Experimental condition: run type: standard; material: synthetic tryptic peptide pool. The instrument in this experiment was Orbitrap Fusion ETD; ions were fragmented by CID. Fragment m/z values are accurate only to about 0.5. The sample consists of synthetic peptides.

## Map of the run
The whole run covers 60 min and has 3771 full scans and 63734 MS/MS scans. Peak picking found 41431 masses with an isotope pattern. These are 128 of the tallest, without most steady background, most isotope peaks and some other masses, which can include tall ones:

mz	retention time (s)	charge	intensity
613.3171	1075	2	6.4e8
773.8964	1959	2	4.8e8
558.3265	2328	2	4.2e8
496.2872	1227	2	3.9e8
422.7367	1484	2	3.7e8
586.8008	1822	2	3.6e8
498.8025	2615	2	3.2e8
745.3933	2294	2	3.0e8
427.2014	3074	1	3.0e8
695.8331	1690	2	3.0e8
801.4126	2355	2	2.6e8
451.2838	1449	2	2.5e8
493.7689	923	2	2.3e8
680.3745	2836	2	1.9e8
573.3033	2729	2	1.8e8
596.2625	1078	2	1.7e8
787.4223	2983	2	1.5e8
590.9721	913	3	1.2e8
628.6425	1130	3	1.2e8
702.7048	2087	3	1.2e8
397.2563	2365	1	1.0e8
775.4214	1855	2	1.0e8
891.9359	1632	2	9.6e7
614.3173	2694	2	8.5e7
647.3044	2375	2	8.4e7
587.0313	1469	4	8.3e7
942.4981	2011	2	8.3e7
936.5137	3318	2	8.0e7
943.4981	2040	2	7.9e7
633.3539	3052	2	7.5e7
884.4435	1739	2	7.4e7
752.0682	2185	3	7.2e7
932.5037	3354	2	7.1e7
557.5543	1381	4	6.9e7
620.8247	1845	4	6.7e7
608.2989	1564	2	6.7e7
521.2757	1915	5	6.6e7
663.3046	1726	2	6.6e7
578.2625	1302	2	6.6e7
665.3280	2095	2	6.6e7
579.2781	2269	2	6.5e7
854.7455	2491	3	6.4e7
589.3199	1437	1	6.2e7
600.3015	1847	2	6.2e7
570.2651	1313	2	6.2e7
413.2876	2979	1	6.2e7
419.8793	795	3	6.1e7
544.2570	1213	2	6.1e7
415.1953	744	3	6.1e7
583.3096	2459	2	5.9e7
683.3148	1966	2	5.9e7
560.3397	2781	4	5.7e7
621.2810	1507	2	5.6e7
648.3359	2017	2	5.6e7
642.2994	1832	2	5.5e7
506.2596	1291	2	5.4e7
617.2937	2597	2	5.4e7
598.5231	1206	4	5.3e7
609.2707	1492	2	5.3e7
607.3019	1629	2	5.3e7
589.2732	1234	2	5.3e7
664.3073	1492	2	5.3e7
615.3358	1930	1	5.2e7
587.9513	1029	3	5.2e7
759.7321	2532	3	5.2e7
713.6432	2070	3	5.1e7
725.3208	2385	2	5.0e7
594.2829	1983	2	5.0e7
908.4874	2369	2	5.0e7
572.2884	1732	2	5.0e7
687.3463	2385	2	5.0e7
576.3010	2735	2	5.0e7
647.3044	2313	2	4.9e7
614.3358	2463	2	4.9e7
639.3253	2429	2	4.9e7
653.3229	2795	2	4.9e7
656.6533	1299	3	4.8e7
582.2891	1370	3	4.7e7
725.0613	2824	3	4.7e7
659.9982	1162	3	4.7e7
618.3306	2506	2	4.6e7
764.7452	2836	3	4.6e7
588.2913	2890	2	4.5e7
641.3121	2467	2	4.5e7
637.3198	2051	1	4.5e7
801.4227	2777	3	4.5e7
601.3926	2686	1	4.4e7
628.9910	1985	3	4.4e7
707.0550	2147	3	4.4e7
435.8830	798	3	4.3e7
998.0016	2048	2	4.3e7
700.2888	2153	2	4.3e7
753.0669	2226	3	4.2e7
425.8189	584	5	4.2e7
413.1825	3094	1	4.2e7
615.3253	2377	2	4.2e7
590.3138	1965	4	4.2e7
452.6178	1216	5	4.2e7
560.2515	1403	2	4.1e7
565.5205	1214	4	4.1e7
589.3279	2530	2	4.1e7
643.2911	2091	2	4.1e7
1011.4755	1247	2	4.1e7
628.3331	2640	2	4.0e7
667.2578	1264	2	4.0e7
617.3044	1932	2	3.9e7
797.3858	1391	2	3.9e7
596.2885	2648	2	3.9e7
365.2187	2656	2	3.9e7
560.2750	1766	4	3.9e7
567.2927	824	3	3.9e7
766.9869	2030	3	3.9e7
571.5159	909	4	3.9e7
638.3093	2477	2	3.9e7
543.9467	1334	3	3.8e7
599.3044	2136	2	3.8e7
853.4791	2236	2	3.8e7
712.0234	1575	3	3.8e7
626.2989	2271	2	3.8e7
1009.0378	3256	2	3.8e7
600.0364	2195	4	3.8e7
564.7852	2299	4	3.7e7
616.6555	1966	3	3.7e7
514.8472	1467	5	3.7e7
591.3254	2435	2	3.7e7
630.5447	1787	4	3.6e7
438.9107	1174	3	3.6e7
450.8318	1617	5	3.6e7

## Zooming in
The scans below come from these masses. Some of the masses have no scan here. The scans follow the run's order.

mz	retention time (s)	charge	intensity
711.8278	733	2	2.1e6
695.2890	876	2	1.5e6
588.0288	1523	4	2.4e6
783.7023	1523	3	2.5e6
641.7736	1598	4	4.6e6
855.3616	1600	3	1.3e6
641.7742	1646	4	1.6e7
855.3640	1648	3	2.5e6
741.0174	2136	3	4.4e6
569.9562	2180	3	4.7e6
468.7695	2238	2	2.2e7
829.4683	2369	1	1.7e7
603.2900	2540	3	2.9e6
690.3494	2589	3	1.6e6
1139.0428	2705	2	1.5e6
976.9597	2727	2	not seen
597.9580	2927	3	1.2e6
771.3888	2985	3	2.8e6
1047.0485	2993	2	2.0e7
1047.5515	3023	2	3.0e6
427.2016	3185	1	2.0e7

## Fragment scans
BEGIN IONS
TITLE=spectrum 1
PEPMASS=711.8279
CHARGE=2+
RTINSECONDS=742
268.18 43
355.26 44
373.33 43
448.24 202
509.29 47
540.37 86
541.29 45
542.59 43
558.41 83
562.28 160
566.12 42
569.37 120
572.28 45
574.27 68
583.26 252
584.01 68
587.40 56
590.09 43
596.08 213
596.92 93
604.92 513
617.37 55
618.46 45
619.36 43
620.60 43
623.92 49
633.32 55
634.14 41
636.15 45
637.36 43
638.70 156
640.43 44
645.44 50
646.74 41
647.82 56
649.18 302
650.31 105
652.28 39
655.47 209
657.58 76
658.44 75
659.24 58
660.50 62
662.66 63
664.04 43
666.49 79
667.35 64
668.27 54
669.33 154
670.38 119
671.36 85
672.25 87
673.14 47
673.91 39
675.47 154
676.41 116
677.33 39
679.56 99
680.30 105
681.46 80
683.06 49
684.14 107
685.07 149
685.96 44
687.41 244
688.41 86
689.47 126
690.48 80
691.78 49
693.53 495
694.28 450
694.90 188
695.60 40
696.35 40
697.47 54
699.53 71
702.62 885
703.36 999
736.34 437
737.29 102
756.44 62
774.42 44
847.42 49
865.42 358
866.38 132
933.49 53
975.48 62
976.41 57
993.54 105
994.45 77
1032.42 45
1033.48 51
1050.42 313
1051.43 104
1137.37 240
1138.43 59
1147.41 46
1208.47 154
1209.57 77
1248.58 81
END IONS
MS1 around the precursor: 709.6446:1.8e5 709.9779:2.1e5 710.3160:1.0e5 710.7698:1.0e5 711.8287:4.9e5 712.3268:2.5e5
ID: LTASGQESSNGTDR [0.99]
Peak labels: b3-H2O = 268.18 | b4-H2O = 355.26 | y4 = 448.24 | b6-H2O = 540.37 | b6 = 558.41 | y5 = 562.28 | y11++ = 569.37 | y12++ = 604.92 | y6 = 649.18 | y6 13C = 650.31 | y13++ = 655.47 | b7-H2O = 669.33 | b7 = 687.41 | b7 13C = 688.41 | precursor-H2O++ = 702.62 | y7 = 736.34 | y7 13C = 737.29 | b8-H2O = 756.44 | b8 = 774.42 | y8-H2O = 847.42 | y8 = 865.42 | y8 13C = 866.38 | y9 = 993.54 | y9 13C = 994.45 | y10-NH3 = 1033.48 | y10 = 1050.42 | y10 13C = 1051.43 | y11 = 1137.37 | y11 13C = 1138.43 | y12 = 1208.47 | y12 13C = 1209.57 | b13 = 1248.58

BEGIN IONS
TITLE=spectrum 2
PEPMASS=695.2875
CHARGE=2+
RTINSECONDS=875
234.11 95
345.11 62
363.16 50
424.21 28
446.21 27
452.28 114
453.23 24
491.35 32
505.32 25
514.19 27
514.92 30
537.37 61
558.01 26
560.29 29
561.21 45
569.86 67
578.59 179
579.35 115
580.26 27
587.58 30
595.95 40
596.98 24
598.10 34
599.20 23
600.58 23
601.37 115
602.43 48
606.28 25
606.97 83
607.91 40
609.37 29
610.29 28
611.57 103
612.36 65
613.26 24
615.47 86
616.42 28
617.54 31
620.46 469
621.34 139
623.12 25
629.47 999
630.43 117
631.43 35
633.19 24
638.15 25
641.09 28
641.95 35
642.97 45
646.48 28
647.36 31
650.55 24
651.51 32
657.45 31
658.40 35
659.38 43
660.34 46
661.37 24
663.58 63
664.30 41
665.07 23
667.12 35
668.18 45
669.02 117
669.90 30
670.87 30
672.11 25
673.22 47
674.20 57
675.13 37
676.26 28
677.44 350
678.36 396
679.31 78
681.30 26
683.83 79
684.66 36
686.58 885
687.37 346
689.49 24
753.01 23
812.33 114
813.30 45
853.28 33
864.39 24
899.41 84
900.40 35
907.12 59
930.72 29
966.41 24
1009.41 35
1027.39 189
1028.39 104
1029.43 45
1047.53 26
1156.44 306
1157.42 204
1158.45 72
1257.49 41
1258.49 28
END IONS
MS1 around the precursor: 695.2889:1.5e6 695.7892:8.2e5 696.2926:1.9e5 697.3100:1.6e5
ID: SGAAHLC[Carbamidomethyl]DSQETN [0.99]
Peak labels: y2 = 234.11 | y3-H2O = 345.11 | y3 = 363.16 | b5 = 424.21 | y4 = 491.35 | b6 = 537.37 | y5-NH3 = 561.21 | b12++ = 629.47 | precursor-H2O++ = 686.58 | b8 = 812.33 | b8 13C = 813.30 | y7 = 853.28 | b9 = 899.41 | b9 13C = 900.40 | y8 = 966.41 | b10-H2O = 1009.41 | b10 = 1027.39 | b10 13C = 1028.39 | b11 = 1156.44 | b12 = 1257.49 | b12 13C = 1258.49

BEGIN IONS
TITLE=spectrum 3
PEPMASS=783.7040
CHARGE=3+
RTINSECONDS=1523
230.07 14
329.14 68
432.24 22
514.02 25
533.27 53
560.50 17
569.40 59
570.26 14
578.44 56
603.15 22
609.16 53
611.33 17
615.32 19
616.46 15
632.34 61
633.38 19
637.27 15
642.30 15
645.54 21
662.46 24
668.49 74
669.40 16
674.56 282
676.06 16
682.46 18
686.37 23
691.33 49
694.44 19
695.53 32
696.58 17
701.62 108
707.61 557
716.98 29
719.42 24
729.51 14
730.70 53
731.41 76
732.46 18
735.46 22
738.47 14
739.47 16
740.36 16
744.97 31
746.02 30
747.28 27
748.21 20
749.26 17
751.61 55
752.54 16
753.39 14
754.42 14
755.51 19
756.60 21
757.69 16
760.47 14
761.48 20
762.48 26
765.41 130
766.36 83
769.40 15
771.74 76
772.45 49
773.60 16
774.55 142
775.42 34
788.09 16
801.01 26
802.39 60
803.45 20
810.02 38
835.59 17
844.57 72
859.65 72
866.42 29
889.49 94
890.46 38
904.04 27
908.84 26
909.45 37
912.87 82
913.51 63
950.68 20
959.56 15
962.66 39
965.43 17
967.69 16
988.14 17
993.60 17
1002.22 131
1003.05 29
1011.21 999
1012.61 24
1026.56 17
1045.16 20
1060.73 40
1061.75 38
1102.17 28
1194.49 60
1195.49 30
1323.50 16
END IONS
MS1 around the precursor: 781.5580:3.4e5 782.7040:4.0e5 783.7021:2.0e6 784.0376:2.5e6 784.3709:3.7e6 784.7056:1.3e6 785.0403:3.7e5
ID: NDVPVHLSC[Carbamidomethyl]GDEHSAVVTGNNK [0.99]
Peak labels: b3 = 329.14 | y4 = 432.24 | y5 = 533.27 | y11++ = 578.44 | y6 = 632.34 | y6 13C = 633.38 | y19+++ = 674.56 | y20-H2O+++ or y20-NH3+++ = 701.62 | y20+++ = 707.61 | y7 = 731.41 | y7 13C = 732.46 | b14-H2O++ = 765.41 | b14++ = 774.55 | y8 = 802.39 | y8 13C = 803.45 | b15++ = 810.02 | y9 = 889.49 | y9 13C = 890.46 | b17++ = 908.84 | y17++ = 912.87 | y18++ = 962.66 | y19-H2O++ = 1002.22 | y19++ = 1011.21 | y20++ = 1060.73 | b21++ = 1102.17 | b11 = 1194.49 | b11 13C = 1195.49

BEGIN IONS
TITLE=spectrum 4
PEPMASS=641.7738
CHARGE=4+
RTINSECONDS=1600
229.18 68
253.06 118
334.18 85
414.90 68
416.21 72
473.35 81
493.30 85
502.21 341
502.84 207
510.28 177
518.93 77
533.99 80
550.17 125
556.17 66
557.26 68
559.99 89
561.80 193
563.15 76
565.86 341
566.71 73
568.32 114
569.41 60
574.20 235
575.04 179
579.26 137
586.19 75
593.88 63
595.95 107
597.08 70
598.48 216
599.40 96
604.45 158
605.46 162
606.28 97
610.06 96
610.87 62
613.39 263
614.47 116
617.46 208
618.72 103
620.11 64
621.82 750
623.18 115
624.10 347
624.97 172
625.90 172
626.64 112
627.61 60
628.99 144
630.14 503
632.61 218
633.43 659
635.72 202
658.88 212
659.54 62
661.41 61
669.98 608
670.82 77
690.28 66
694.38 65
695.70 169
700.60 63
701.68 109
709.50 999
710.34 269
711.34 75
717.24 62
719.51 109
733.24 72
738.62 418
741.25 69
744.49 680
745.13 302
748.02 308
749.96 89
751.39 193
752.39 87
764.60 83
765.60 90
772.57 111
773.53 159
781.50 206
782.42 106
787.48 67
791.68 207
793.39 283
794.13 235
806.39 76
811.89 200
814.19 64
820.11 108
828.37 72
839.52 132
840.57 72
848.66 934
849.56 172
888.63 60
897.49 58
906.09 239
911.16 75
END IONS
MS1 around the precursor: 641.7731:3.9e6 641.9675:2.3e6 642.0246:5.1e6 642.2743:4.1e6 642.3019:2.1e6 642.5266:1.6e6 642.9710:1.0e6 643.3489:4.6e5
ID: WM[Oxidation]EQYQHQPMADDHGYDAVAR [0.90]; or WMEQYQHQPM[Oxidation]ADDHGYDAVAR [0.05]
Peak labels (first sequence): b2 = 334.18 | y4 = 416.21 | y9++ = 502.21 | y10++ = 559.99 | b4-NH3 or b8++ = 574.20 | y6 = 694.38 | y13++ = 709.50 | y19+++ = 744.49 | y7 = 751.39 | y7 13C = 752.39 | y14++ = 773.53 | b12++ = 781.50 | y8 = 888.63 | y16++ = 906.09

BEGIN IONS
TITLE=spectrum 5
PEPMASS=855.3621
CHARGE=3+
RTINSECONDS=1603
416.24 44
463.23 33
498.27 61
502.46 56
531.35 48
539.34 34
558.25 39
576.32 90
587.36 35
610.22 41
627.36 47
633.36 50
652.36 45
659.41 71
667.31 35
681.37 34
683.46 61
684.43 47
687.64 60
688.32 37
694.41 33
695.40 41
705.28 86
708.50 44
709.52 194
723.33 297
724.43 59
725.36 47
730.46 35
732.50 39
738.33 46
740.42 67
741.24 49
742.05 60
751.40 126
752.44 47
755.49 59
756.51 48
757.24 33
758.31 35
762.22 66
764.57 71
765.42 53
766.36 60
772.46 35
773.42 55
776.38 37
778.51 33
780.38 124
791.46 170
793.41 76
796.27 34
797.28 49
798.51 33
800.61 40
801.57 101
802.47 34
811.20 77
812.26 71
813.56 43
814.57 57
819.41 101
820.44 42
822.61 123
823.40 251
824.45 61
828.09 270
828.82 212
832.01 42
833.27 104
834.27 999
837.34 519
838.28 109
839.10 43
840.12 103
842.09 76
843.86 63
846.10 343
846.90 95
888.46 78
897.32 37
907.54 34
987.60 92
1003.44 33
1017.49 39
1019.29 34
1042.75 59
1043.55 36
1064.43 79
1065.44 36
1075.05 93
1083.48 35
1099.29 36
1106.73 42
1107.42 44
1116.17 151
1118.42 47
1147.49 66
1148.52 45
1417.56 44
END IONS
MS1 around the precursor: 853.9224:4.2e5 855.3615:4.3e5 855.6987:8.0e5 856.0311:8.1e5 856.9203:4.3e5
Same neutral mass as scan 4, at another charge and at about the same time. Recurring here: that scan's y4, y6, y7, y8 and y13++.
ID: WM[Oxidation]EQYQHQPMADDHGYDAVAR [0.98]
Peak labels: y4 = 416.24 | b3 = 463.23 | y5 = 531.35 | y6 = 694.41 | y13++ = 709.52 | y7 = 751.40 | y7 13C = 752.44 | y15-H2O++ or y15-NH3++ = 833.27 | y8 = 888.46 | y17++ = 987.60 | y9 = 1003.44 | b7 = 1019.29 | b17++ = 1075.05 | y19++ = 1116.17 | y10 = 1118.42 | b8 = 1147.49 | b8 13C = 1148.52 | y13 = 1417.56

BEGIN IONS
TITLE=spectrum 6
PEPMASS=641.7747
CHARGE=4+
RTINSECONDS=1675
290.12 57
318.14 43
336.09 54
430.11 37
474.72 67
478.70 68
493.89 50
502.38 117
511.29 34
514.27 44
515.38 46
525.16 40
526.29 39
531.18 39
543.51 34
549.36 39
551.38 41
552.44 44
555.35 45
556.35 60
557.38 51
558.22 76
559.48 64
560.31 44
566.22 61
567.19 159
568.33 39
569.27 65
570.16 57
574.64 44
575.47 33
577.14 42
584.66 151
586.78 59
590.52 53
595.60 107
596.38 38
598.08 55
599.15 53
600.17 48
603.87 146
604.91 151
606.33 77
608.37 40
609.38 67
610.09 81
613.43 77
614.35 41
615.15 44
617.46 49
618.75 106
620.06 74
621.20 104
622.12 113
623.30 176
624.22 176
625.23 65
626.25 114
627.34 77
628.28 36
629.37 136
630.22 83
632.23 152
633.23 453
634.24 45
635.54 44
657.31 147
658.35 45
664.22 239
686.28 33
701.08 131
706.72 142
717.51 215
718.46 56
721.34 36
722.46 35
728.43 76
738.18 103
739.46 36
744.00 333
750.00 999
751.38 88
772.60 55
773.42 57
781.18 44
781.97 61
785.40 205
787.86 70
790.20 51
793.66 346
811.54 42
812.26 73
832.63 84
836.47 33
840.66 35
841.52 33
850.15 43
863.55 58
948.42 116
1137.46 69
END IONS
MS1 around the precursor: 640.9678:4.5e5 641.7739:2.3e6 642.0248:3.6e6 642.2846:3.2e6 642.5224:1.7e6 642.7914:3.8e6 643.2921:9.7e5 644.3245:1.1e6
ID: WMEQYQHQPM[Oxidation]ADDHGYDAVAR [0.99]
Peak labels: a2 = 290.12 | b2 = 318.14 | b7++ or y9++ = 502.38 | y15+++ = 567.19 | y11++ = 595.60 | y17+++ = 664.22 | y18+++ = 706.72 | y13++ = 717.51 | b5 = 738.18 | y19+++ = 750.00 | y7 = 751.38 | y20+++ = 793.66

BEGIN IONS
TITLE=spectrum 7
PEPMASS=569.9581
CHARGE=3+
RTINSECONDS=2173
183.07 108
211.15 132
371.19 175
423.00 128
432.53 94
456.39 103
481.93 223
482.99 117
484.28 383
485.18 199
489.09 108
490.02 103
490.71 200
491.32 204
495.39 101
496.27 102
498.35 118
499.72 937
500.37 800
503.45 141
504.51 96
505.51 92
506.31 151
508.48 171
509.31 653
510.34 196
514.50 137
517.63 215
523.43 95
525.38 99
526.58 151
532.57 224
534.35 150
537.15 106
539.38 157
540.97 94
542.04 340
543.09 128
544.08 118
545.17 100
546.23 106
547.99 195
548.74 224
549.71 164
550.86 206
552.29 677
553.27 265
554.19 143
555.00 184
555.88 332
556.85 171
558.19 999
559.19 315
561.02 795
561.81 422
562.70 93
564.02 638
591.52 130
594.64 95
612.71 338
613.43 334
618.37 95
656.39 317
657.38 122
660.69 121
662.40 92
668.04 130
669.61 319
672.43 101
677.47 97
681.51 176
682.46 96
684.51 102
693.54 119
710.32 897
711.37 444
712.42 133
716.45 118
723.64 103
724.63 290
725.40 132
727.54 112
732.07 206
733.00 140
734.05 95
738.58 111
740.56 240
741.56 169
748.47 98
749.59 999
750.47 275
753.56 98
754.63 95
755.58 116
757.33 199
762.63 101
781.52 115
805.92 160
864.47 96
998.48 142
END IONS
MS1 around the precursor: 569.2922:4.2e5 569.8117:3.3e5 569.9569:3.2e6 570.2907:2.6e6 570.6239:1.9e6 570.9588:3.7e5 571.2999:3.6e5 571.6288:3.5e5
ID: PIC[Carbamidomethyl]LPEPGSTFPAGHK [0.99]
Peak labels: b2 = 211.15 | b3 = 371.19 | y8++ = 423.00 | b4 = 484.28 | y10++ = 499.72 | y5 = 509.31 | y5 13C = 510.34 | y12++ = 612.71 | y6 = 656.39 | y6 13C = 657.38 | y13++ = 669.61 | b13++ = 684.51 | b6 = 710.32 | b6 13C = 711.37 | y14++ = 749.59 | y7 = 757.33 | b15++ = 781.52 | y15++ = 805.92 | b8 = 864.47 | y10 = 998.48

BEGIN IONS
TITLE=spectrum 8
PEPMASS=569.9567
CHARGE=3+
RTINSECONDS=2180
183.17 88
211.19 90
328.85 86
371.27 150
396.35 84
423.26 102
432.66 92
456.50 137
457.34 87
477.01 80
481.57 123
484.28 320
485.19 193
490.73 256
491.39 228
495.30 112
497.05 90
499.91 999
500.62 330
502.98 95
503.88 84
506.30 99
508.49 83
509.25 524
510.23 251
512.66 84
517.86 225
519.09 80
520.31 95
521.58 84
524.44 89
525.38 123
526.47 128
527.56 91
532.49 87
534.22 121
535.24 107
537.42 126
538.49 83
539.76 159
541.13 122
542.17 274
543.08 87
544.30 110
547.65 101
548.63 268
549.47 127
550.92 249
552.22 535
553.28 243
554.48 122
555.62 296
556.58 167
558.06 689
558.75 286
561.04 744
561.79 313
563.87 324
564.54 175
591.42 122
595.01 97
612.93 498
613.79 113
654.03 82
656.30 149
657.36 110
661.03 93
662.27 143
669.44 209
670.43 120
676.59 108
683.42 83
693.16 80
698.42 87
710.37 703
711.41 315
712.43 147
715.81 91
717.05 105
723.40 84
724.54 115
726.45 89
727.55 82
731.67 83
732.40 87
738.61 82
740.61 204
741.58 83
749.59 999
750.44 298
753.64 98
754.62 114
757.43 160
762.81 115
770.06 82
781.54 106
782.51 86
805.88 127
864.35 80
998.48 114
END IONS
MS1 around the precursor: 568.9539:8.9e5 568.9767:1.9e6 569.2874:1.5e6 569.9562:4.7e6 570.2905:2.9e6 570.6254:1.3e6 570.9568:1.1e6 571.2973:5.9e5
The same precursor as scan 7 and at about the same time. Recurring here: that scan's y6, y7, y10, y10++, y12++, y13++, y14++ and y15++.
ID: PIC[Carbamidomethyl]LPEPGSTFPAGHK [0.99]
Peak labels: a2 = 183.17 | b2 = 211.19 | b3 = 371.27 | b4 = 484.28 | y10++ = 499.91 | y5 = 509.25 | y12++ = 612.93 | y6 = 656.30 | y13++ = 669.44 | b6 = 710.37 | b6 13C = 711.41 | y14++ = 749.59 | y7 = 757.43 | b15++ = 781.54 | y15++ = 805.88 | b8 = 864.35 | y10 = 998.48

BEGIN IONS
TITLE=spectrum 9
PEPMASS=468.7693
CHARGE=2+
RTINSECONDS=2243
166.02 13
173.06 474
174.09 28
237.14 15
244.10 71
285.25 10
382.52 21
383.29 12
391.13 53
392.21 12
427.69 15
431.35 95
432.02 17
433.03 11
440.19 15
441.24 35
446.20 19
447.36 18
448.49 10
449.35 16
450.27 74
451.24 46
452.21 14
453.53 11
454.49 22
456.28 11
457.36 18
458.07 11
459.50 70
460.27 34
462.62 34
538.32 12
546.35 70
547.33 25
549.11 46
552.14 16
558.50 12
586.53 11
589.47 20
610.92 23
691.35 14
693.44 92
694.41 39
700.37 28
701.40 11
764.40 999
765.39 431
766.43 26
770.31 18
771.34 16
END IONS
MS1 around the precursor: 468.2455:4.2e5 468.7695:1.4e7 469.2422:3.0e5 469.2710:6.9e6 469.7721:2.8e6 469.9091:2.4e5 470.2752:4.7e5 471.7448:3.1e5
ID: VHPLVFAPG [0.99]
Peak labels: y2 = 173.06 | y3 = 244.10 | y4 = 391.13 | y4 13C = 392.21 | b8++ = 431.35 | b5 = 546.35 | b5 13C = 547.33 | b6 = 693.44 | b6 13C = 694.41 | y7 = 700.37 | y7 13C = 701.40 | b7 = 764.40 | b7 13C = 765.39

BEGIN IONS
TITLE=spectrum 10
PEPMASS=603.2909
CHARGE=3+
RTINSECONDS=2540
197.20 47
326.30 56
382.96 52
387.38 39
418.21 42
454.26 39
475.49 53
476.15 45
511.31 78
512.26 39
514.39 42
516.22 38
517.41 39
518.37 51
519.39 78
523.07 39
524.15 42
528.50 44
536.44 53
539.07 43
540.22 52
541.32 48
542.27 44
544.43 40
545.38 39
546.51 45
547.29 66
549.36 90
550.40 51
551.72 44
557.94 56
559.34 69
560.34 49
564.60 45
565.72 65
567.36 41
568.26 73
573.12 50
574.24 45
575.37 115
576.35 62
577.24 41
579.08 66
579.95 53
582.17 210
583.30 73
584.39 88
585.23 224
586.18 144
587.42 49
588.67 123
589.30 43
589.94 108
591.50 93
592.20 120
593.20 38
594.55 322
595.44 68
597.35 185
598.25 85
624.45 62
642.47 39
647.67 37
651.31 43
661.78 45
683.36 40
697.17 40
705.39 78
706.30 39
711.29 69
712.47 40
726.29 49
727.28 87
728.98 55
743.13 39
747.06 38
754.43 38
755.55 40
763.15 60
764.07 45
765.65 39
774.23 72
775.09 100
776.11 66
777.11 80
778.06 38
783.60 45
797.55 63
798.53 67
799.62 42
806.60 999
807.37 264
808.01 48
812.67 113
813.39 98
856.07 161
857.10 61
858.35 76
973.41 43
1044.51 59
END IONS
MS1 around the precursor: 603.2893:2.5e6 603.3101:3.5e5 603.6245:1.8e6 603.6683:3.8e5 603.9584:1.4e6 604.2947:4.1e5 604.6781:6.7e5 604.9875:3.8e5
ID: PVSMVHLADM[Oxidation]LSFC[Carbamidomethyl]GK [0.99]
Peak labels: b2 = 197.20 | y4 = 511.31 | b10++ = 549.36 | b6 = 651.31 | y6 = 711.29 | y6 13C = 712.47 | y14++ = 806.60 | y15++ = 856.07 | y7 = 858.35 | y8 = 973.41 | y9 = 1044.51

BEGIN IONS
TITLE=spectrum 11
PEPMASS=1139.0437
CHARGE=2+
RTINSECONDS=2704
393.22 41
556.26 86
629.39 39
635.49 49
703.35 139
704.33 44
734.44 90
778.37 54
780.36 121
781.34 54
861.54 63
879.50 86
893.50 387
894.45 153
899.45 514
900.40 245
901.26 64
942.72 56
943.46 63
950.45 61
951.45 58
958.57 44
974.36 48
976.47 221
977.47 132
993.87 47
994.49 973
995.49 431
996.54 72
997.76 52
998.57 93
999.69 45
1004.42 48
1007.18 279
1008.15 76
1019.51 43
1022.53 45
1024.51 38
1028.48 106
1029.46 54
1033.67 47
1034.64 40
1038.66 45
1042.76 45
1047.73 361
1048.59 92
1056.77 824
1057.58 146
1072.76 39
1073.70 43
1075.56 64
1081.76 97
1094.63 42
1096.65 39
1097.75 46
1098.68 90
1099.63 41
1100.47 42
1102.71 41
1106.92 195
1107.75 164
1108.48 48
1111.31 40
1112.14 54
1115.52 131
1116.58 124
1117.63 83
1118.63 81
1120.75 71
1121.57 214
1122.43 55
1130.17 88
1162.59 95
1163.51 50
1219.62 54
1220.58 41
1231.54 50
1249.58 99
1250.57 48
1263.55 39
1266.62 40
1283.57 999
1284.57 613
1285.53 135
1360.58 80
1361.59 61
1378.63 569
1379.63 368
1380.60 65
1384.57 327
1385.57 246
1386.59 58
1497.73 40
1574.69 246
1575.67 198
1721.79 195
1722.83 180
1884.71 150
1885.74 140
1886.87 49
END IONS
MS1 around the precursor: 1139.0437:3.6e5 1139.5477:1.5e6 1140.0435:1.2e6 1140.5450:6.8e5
ID: DPSETHILTPASEPVFYQVM[Oxidation] [0.99]
Peak labels: y3 = 393.22 | y4 = 556.26 | y5 = 703.35 | y5 13C = 704.33 | b7 = 780.36 | b7 13C = 781.34 | b8 = 893.50 | b8 13C = 894.45 | y7 = 899.45 | y7 13C = 900.40 | b9-H2O = 976.47 | b9-H2O 13C = 977.47 | b9 = 994.49 | b9 13C = 995.49 | b18++ = 1007.18 | y8 = 1028.48 | y8 13C = 1029.46 | b19++ = 1056.77 | y19++ = 1081.76 | y9 = 1115.52 | precursor-H2O++ = 1130.17 | b11 = 1162.59 | b11 13C = 1163.51 | b12-H2O = 1231.54 | b12 = 1249.58 | b12 13C = 1250.57 | y11-NH3 = 1266.62 | y11 = 1283.57 | y11 13C = 1284.57 | b13-H2O = 1360.58 | b13-H2O 13C = 1361.59 | b13 = 1378.63 | b13 13C = 1379.63 | y12 = 1384.57 | y12 13C = 1385.57 | y13 = 1497.73 | b15 = 1574.69 | b15 13C = 1575.67 | b16 = 1721.79 | b16 13C = 1722.83

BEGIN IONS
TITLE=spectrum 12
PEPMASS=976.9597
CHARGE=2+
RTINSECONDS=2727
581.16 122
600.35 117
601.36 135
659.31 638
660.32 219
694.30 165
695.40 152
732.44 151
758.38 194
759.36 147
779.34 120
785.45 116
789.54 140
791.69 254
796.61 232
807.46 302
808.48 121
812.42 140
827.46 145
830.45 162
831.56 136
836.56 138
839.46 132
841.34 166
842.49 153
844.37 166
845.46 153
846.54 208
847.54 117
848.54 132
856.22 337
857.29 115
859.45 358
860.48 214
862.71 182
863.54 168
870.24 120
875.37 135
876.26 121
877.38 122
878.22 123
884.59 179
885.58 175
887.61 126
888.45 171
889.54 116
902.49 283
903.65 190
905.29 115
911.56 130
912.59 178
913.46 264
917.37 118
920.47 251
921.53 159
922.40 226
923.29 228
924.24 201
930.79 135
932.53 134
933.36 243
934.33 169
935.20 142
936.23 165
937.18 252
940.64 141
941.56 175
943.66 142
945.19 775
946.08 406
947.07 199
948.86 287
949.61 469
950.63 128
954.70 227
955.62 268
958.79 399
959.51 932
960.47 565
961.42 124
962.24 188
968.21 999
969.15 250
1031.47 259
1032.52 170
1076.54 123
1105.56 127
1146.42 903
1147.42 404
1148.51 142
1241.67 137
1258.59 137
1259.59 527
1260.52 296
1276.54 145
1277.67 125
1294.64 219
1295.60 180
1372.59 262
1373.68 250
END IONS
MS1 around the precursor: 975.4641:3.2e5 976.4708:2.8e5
ID: LC[Carbamidomethyl]SGYLIDATTVTEC[Carbamidomethyl]LH [0.99]
Peak labels: b5 = 581.16 | y5 = 659.31 | y5 13C = 660.32 | b6 = 694.30 | y6 = 758.38 | b7 = 807.46 | b7 13C = 808.48 | y7 = 859.45 | y7 13C = 860.48 | b8 = 922.40 | y8 = 960.47 | y8 13C = 961.42 | precursor-H2O++ = 968.21 | y9 = 1031.47 | y9 13C = 1032.52 | b10-H2O = 1076.54 | y10 = 1146.42 | y10 13C = 1147.42 | y11 = 1259.59 | y11 13C = 1260.52 | b12 = 1294.64 | b12 13C = 1295.60 | y12 = 1372.59 | y12 13C = 1373.68

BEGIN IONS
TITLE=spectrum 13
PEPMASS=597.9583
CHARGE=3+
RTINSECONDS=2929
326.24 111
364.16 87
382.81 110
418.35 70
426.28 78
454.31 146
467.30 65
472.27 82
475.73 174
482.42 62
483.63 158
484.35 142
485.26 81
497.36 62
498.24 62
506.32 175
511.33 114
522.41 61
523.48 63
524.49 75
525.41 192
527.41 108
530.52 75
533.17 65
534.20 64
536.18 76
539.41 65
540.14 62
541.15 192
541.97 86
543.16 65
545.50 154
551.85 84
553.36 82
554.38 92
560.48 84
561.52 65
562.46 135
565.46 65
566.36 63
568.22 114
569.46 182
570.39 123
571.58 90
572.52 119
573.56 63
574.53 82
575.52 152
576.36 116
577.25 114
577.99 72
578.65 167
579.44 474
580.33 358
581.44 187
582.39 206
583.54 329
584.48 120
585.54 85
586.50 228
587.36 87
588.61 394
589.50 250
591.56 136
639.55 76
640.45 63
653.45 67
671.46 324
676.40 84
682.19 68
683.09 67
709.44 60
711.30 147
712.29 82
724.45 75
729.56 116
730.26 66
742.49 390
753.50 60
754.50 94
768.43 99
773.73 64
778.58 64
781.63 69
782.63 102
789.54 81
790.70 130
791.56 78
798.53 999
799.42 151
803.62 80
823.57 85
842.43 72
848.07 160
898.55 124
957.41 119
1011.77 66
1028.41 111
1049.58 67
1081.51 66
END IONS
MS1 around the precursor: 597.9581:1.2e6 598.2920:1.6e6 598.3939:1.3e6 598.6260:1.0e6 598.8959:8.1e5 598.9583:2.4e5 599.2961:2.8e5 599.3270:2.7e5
Relative to scan 10, this peptide measures about 16.00 Da lighter. Recurring here: that scan's y4 and y6. Moved by the same mass, divided by the ion's charge: scan 10's y7 to 842.43, y8 to 957.41, y9 to 1028.41, y14++ to 798.53, y15++ to 848.07.
ID: PVSMVHLADMLSFC[Carbamidomethyl]GK [0.99]
Peak labels: b6++ = 326.24 | y3 = 364.16 | b7++ = 382.81 | b8++ = 418.35 | b9++ = 475.73 | y4 = 511.33 | y6 = 711.30 | y6 13C = 712.29 | y14++ = 798.53 | b15++ = 823.57 | y7 = 842.43 | y15++ = 848.07 | y8 = 957.41 | y9 = 1028.41 | b10 = 1081.51

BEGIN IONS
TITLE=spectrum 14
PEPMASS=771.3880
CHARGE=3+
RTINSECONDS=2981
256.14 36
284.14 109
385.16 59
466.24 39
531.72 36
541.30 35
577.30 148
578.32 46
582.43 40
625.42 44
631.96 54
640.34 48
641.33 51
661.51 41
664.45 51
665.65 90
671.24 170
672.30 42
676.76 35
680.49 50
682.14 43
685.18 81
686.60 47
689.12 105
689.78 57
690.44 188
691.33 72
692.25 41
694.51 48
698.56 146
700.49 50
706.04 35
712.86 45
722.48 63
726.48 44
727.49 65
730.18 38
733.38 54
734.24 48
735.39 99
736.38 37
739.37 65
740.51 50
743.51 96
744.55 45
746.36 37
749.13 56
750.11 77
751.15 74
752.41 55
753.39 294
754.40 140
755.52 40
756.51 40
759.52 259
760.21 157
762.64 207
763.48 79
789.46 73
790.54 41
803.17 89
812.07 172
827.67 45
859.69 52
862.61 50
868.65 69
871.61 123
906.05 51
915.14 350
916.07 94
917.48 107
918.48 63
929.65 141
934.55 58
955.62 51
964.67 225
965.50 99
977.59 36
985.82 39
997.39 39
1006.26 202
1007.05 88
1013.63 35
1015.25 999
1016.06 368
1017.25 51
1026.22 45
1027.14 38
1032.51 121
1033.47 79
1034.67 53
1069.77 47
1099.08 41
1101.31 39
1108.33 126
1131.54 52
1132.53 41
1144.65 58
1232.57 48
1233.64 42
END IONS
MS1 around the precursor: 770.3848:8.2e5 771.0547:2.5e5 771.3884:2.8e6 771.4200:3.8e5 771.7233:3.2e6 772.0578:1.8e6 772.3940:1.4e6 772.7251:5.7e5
ID: PWTVSSEGVHTVDQVLSEVSR [0.99]
Peak labels: a2 = 256.14 | b2 = 284.14 | b3 = 385.16 | b4-H2O = 466.24 | y5 = 577.30 | y5 13C = 578.32 | b6-H2O = 640.34 | y12++ = 685.18 | y6 = 690.44 | y6 13C = 691.33 | b13++ = 698.56 | y13++ = 735.39 | b14-H2O++ = 753.39 | b14++ = 762.64 | y7 = 789.46 | y7 13C = 790.54 | b15++ = 812.07 | y16++ = 871.61 | y17++ = 915.14 | y8 = 917.48 | y8 13C = 918.48 | y18++ = 964.67 | y19++ = 1015.25 | y9 = 1032.51 | y9 13C = 1033.47 | y20++ = 1108.33 | y10 = 1131.54 | y10 13C = 1132.53 | y11 = 1232.57 | y11 13C = 1233.64

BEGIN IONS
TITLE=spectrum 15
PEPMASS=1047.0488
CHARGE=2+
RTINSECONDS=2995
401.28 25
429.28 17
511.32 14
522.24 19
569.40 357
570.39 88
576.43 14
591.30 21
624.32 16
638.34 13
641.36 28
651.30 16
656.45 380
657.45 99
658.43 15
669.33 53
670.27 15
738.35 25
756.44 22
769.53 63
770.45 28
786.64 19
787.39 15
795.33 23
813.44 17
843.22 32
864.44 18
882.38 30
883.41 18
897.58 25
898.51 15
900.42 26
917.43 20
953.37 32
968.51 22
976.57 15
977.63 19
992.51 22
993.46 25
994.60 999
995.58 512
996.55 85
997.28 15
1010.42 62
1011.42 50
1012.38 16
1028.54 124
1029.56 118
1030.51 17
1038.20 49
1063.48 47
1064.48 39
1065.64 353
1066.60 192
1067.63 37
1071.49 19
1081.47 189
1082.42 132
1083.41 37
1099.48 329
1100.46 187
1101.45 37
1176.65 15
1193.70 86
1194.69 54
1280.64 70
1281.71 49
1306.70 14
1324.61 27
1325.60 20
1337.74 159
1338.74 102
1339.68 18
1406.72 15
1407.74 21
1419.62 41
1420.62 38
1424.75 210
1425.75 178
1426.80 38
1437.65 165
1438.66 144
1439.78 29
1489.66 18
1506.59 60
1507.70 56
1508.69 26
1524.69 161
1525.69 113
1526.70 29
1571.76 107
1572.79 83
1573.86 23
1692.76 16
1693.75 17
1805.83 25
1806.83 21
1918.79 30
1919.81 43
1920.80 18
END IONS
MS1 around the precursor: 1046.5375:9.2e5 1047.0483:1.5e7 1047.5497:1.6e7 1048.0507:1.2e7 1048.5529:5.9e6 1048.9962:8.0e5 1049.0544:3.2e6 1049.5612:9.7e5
ID: MGGYLFSGSQAPQLSPALLR [0.99]
Peak labels: y3 = 401.28 | b5 = 522.24 | y5 = 569.40 | y5 13C = 570.39 | b6-H2O = 651.30 | y6 = 656.45 | y6 13C = 657.45 | b6 = 669.33 | b6 13C = 670.27 | b7-H2O = 738.35 | b7 = 756.44 | y7 = 769.53 | y7 13C = 770.45 | b8-H2O = 795.33 | b9-H2O = 882.38 | b9-H2O 13C = 883.41 | y8 = 897.58 | y8 13C = 898.51 | b9 = 900.42 | y9 = 994.60 | y9 13C = 995.58 | b10-H2O = 1010.42 | b10 = 1028.54 | precursor-H2O++ = 1038.20 | y10 = 1065.64 | y10 13C = 1066.60 | b11-H2O = 1081.47 | b11 = 1099.48 | b11 13C = 1100.46 | y11 = 1193.70 | y11 13C = 1194.69 | y12 = 1280.64 | y12 13C = 1281.71 | b13 = 1324.61 | b13 13C = 1325.60 | y13 = 1337.74 | y13 13C = 1338.74 | y14-NH3 = 1407.74 | b14-H2O = 1419.62 | y14 = 1424.75 | y14 13C = 1425.75 | b14 = 1437.65 | b14 13C = 1438.66 | b15 = 1524.69 | b15 13C = 1525.69 | y15 = 1571.76 | y15 13C = 1572.79 | b17 = 1692.76 | b17 13C = 1693.75 | b18 = 1805.83 | b18 13C = 1806.83

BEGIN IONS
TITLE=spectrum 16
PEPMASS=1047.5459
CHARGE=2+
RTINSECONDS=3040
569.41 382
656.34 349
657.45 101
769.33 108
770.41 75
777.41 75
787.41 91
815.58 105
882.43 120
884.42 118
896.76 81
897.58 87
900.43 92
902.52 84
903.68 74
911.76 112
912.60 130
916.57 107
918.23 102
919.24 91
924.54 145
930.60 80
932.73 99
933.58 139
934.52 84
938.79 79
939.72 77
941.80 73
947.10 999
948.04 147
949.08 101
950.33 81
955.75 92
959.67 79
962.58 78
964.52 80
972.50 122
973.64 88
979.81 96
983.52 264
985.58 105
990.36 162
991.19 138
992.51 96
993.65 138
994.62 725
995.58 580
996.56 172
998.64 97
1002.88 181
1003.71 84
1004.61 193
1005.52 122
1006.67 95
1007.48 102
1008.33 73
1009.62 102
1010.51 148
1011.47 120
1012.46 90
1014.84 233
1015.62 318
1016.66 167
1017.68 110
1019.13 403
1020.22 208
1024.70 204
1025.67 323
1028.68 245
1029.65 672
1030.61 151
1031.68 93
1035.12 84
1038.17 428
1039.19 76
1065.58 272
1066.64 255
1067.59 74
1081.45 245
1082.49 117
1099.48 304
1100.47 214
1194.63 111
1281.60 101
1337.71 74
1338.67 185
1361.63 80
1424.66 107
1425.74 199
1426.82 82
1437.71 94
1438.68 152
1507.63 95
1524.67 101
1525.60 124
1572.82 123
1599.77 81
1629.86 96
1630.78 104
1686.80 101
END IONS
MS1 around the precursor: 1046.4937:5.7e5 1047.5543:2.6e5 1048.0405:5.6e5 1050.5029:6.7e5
Against scan 15, the neutral mass is about 0.99 Da heavier. Shared peaks include that scan's b9, b11, y5 and y6.
ID: MGGYLFSGSQAPQ[Deamidated]LSPALLR [0.65]; or MGGYLFSGSQ[Deamidated]APQLSPALLR [0.15]; or anything else [0.20]
Peak labels (first sequence): y5 = 569.41 | y6 = 656.34 | y6 13C = 657.45 | b9-H2O = 882.43 | b9 = 900.43 | b10-H2O = 1010.51 | b10-H2O 13C = 1011.47 | precursor-H2O++ = 1038.17 | y10 = 1066.64 | y10 13C = 1067.59 | b11-H2O = 1081.45 | b11 = 1099.48 | b11 13C = 1100.47 | y11 = 1194.63 | y12 = 1281.60 | y13 = 1338.67 | y14 = 1425.74 | y14 13C = 1426.82 | b14 = 1438.68 | b15-H2O = 1507.63 | b15 = 1525.60 | y15 = 1572.82

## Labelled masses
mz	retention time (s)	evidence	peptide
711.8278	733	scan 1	LTASGQESSNGTDR
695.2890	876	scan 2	SGAAHLC[Carbamidomethyl]DSQETN
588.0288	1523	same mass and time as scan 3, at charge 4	NDVPVHLSC[Carbamidomethyl]GDEHSAVVTGNNK
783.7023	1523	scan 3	NDVPVHLSC[Carbamidomethyl]GDEHSAVVTGNNK
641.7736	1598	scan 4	WM[Oxidation]EQYQHQPMADDHGYDAVAR (site uncertain)
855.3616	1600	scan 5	WM[Oxidation]EQYQHQPMADDHGYDAVAR
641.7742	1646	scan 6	WMEQYQHQPM[Oxidation]ADDHGYDAVAR
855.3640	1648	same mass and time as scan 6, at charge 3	WMEQYQHQPM[Oxidation]ADDHGYDAVAR
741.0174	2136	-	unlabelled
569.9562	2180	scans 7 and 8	PIC[Carbamidomethyl]LPEPGSTFPAGHK
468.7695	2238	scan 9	VHPLVFAPG
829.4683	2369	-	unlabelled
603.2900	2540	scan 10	PVSMVHLADM[Oxidation]LSFC[Carbamidomethyl]GK
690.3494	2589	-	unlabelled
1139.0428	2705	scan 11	DPSETHILTPASEPVFYQVM[Oxidation]
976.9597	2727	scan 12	LC[Carbamidomethyl]SGYLIDATTVTEC[Carbamidomethyl]LH
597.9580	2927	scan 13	PVSMVHLADMLSFC[Carbamidomethyl]GK
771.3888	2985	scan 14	PWTVSSEGVHTVDQVLSEVSR
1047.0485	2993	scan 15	MGGYLFSGSQAPQLSPALLR
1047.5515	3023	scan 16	MGGYLFSGSQAPQ[Deamidated]LSPALLR (uncertain)
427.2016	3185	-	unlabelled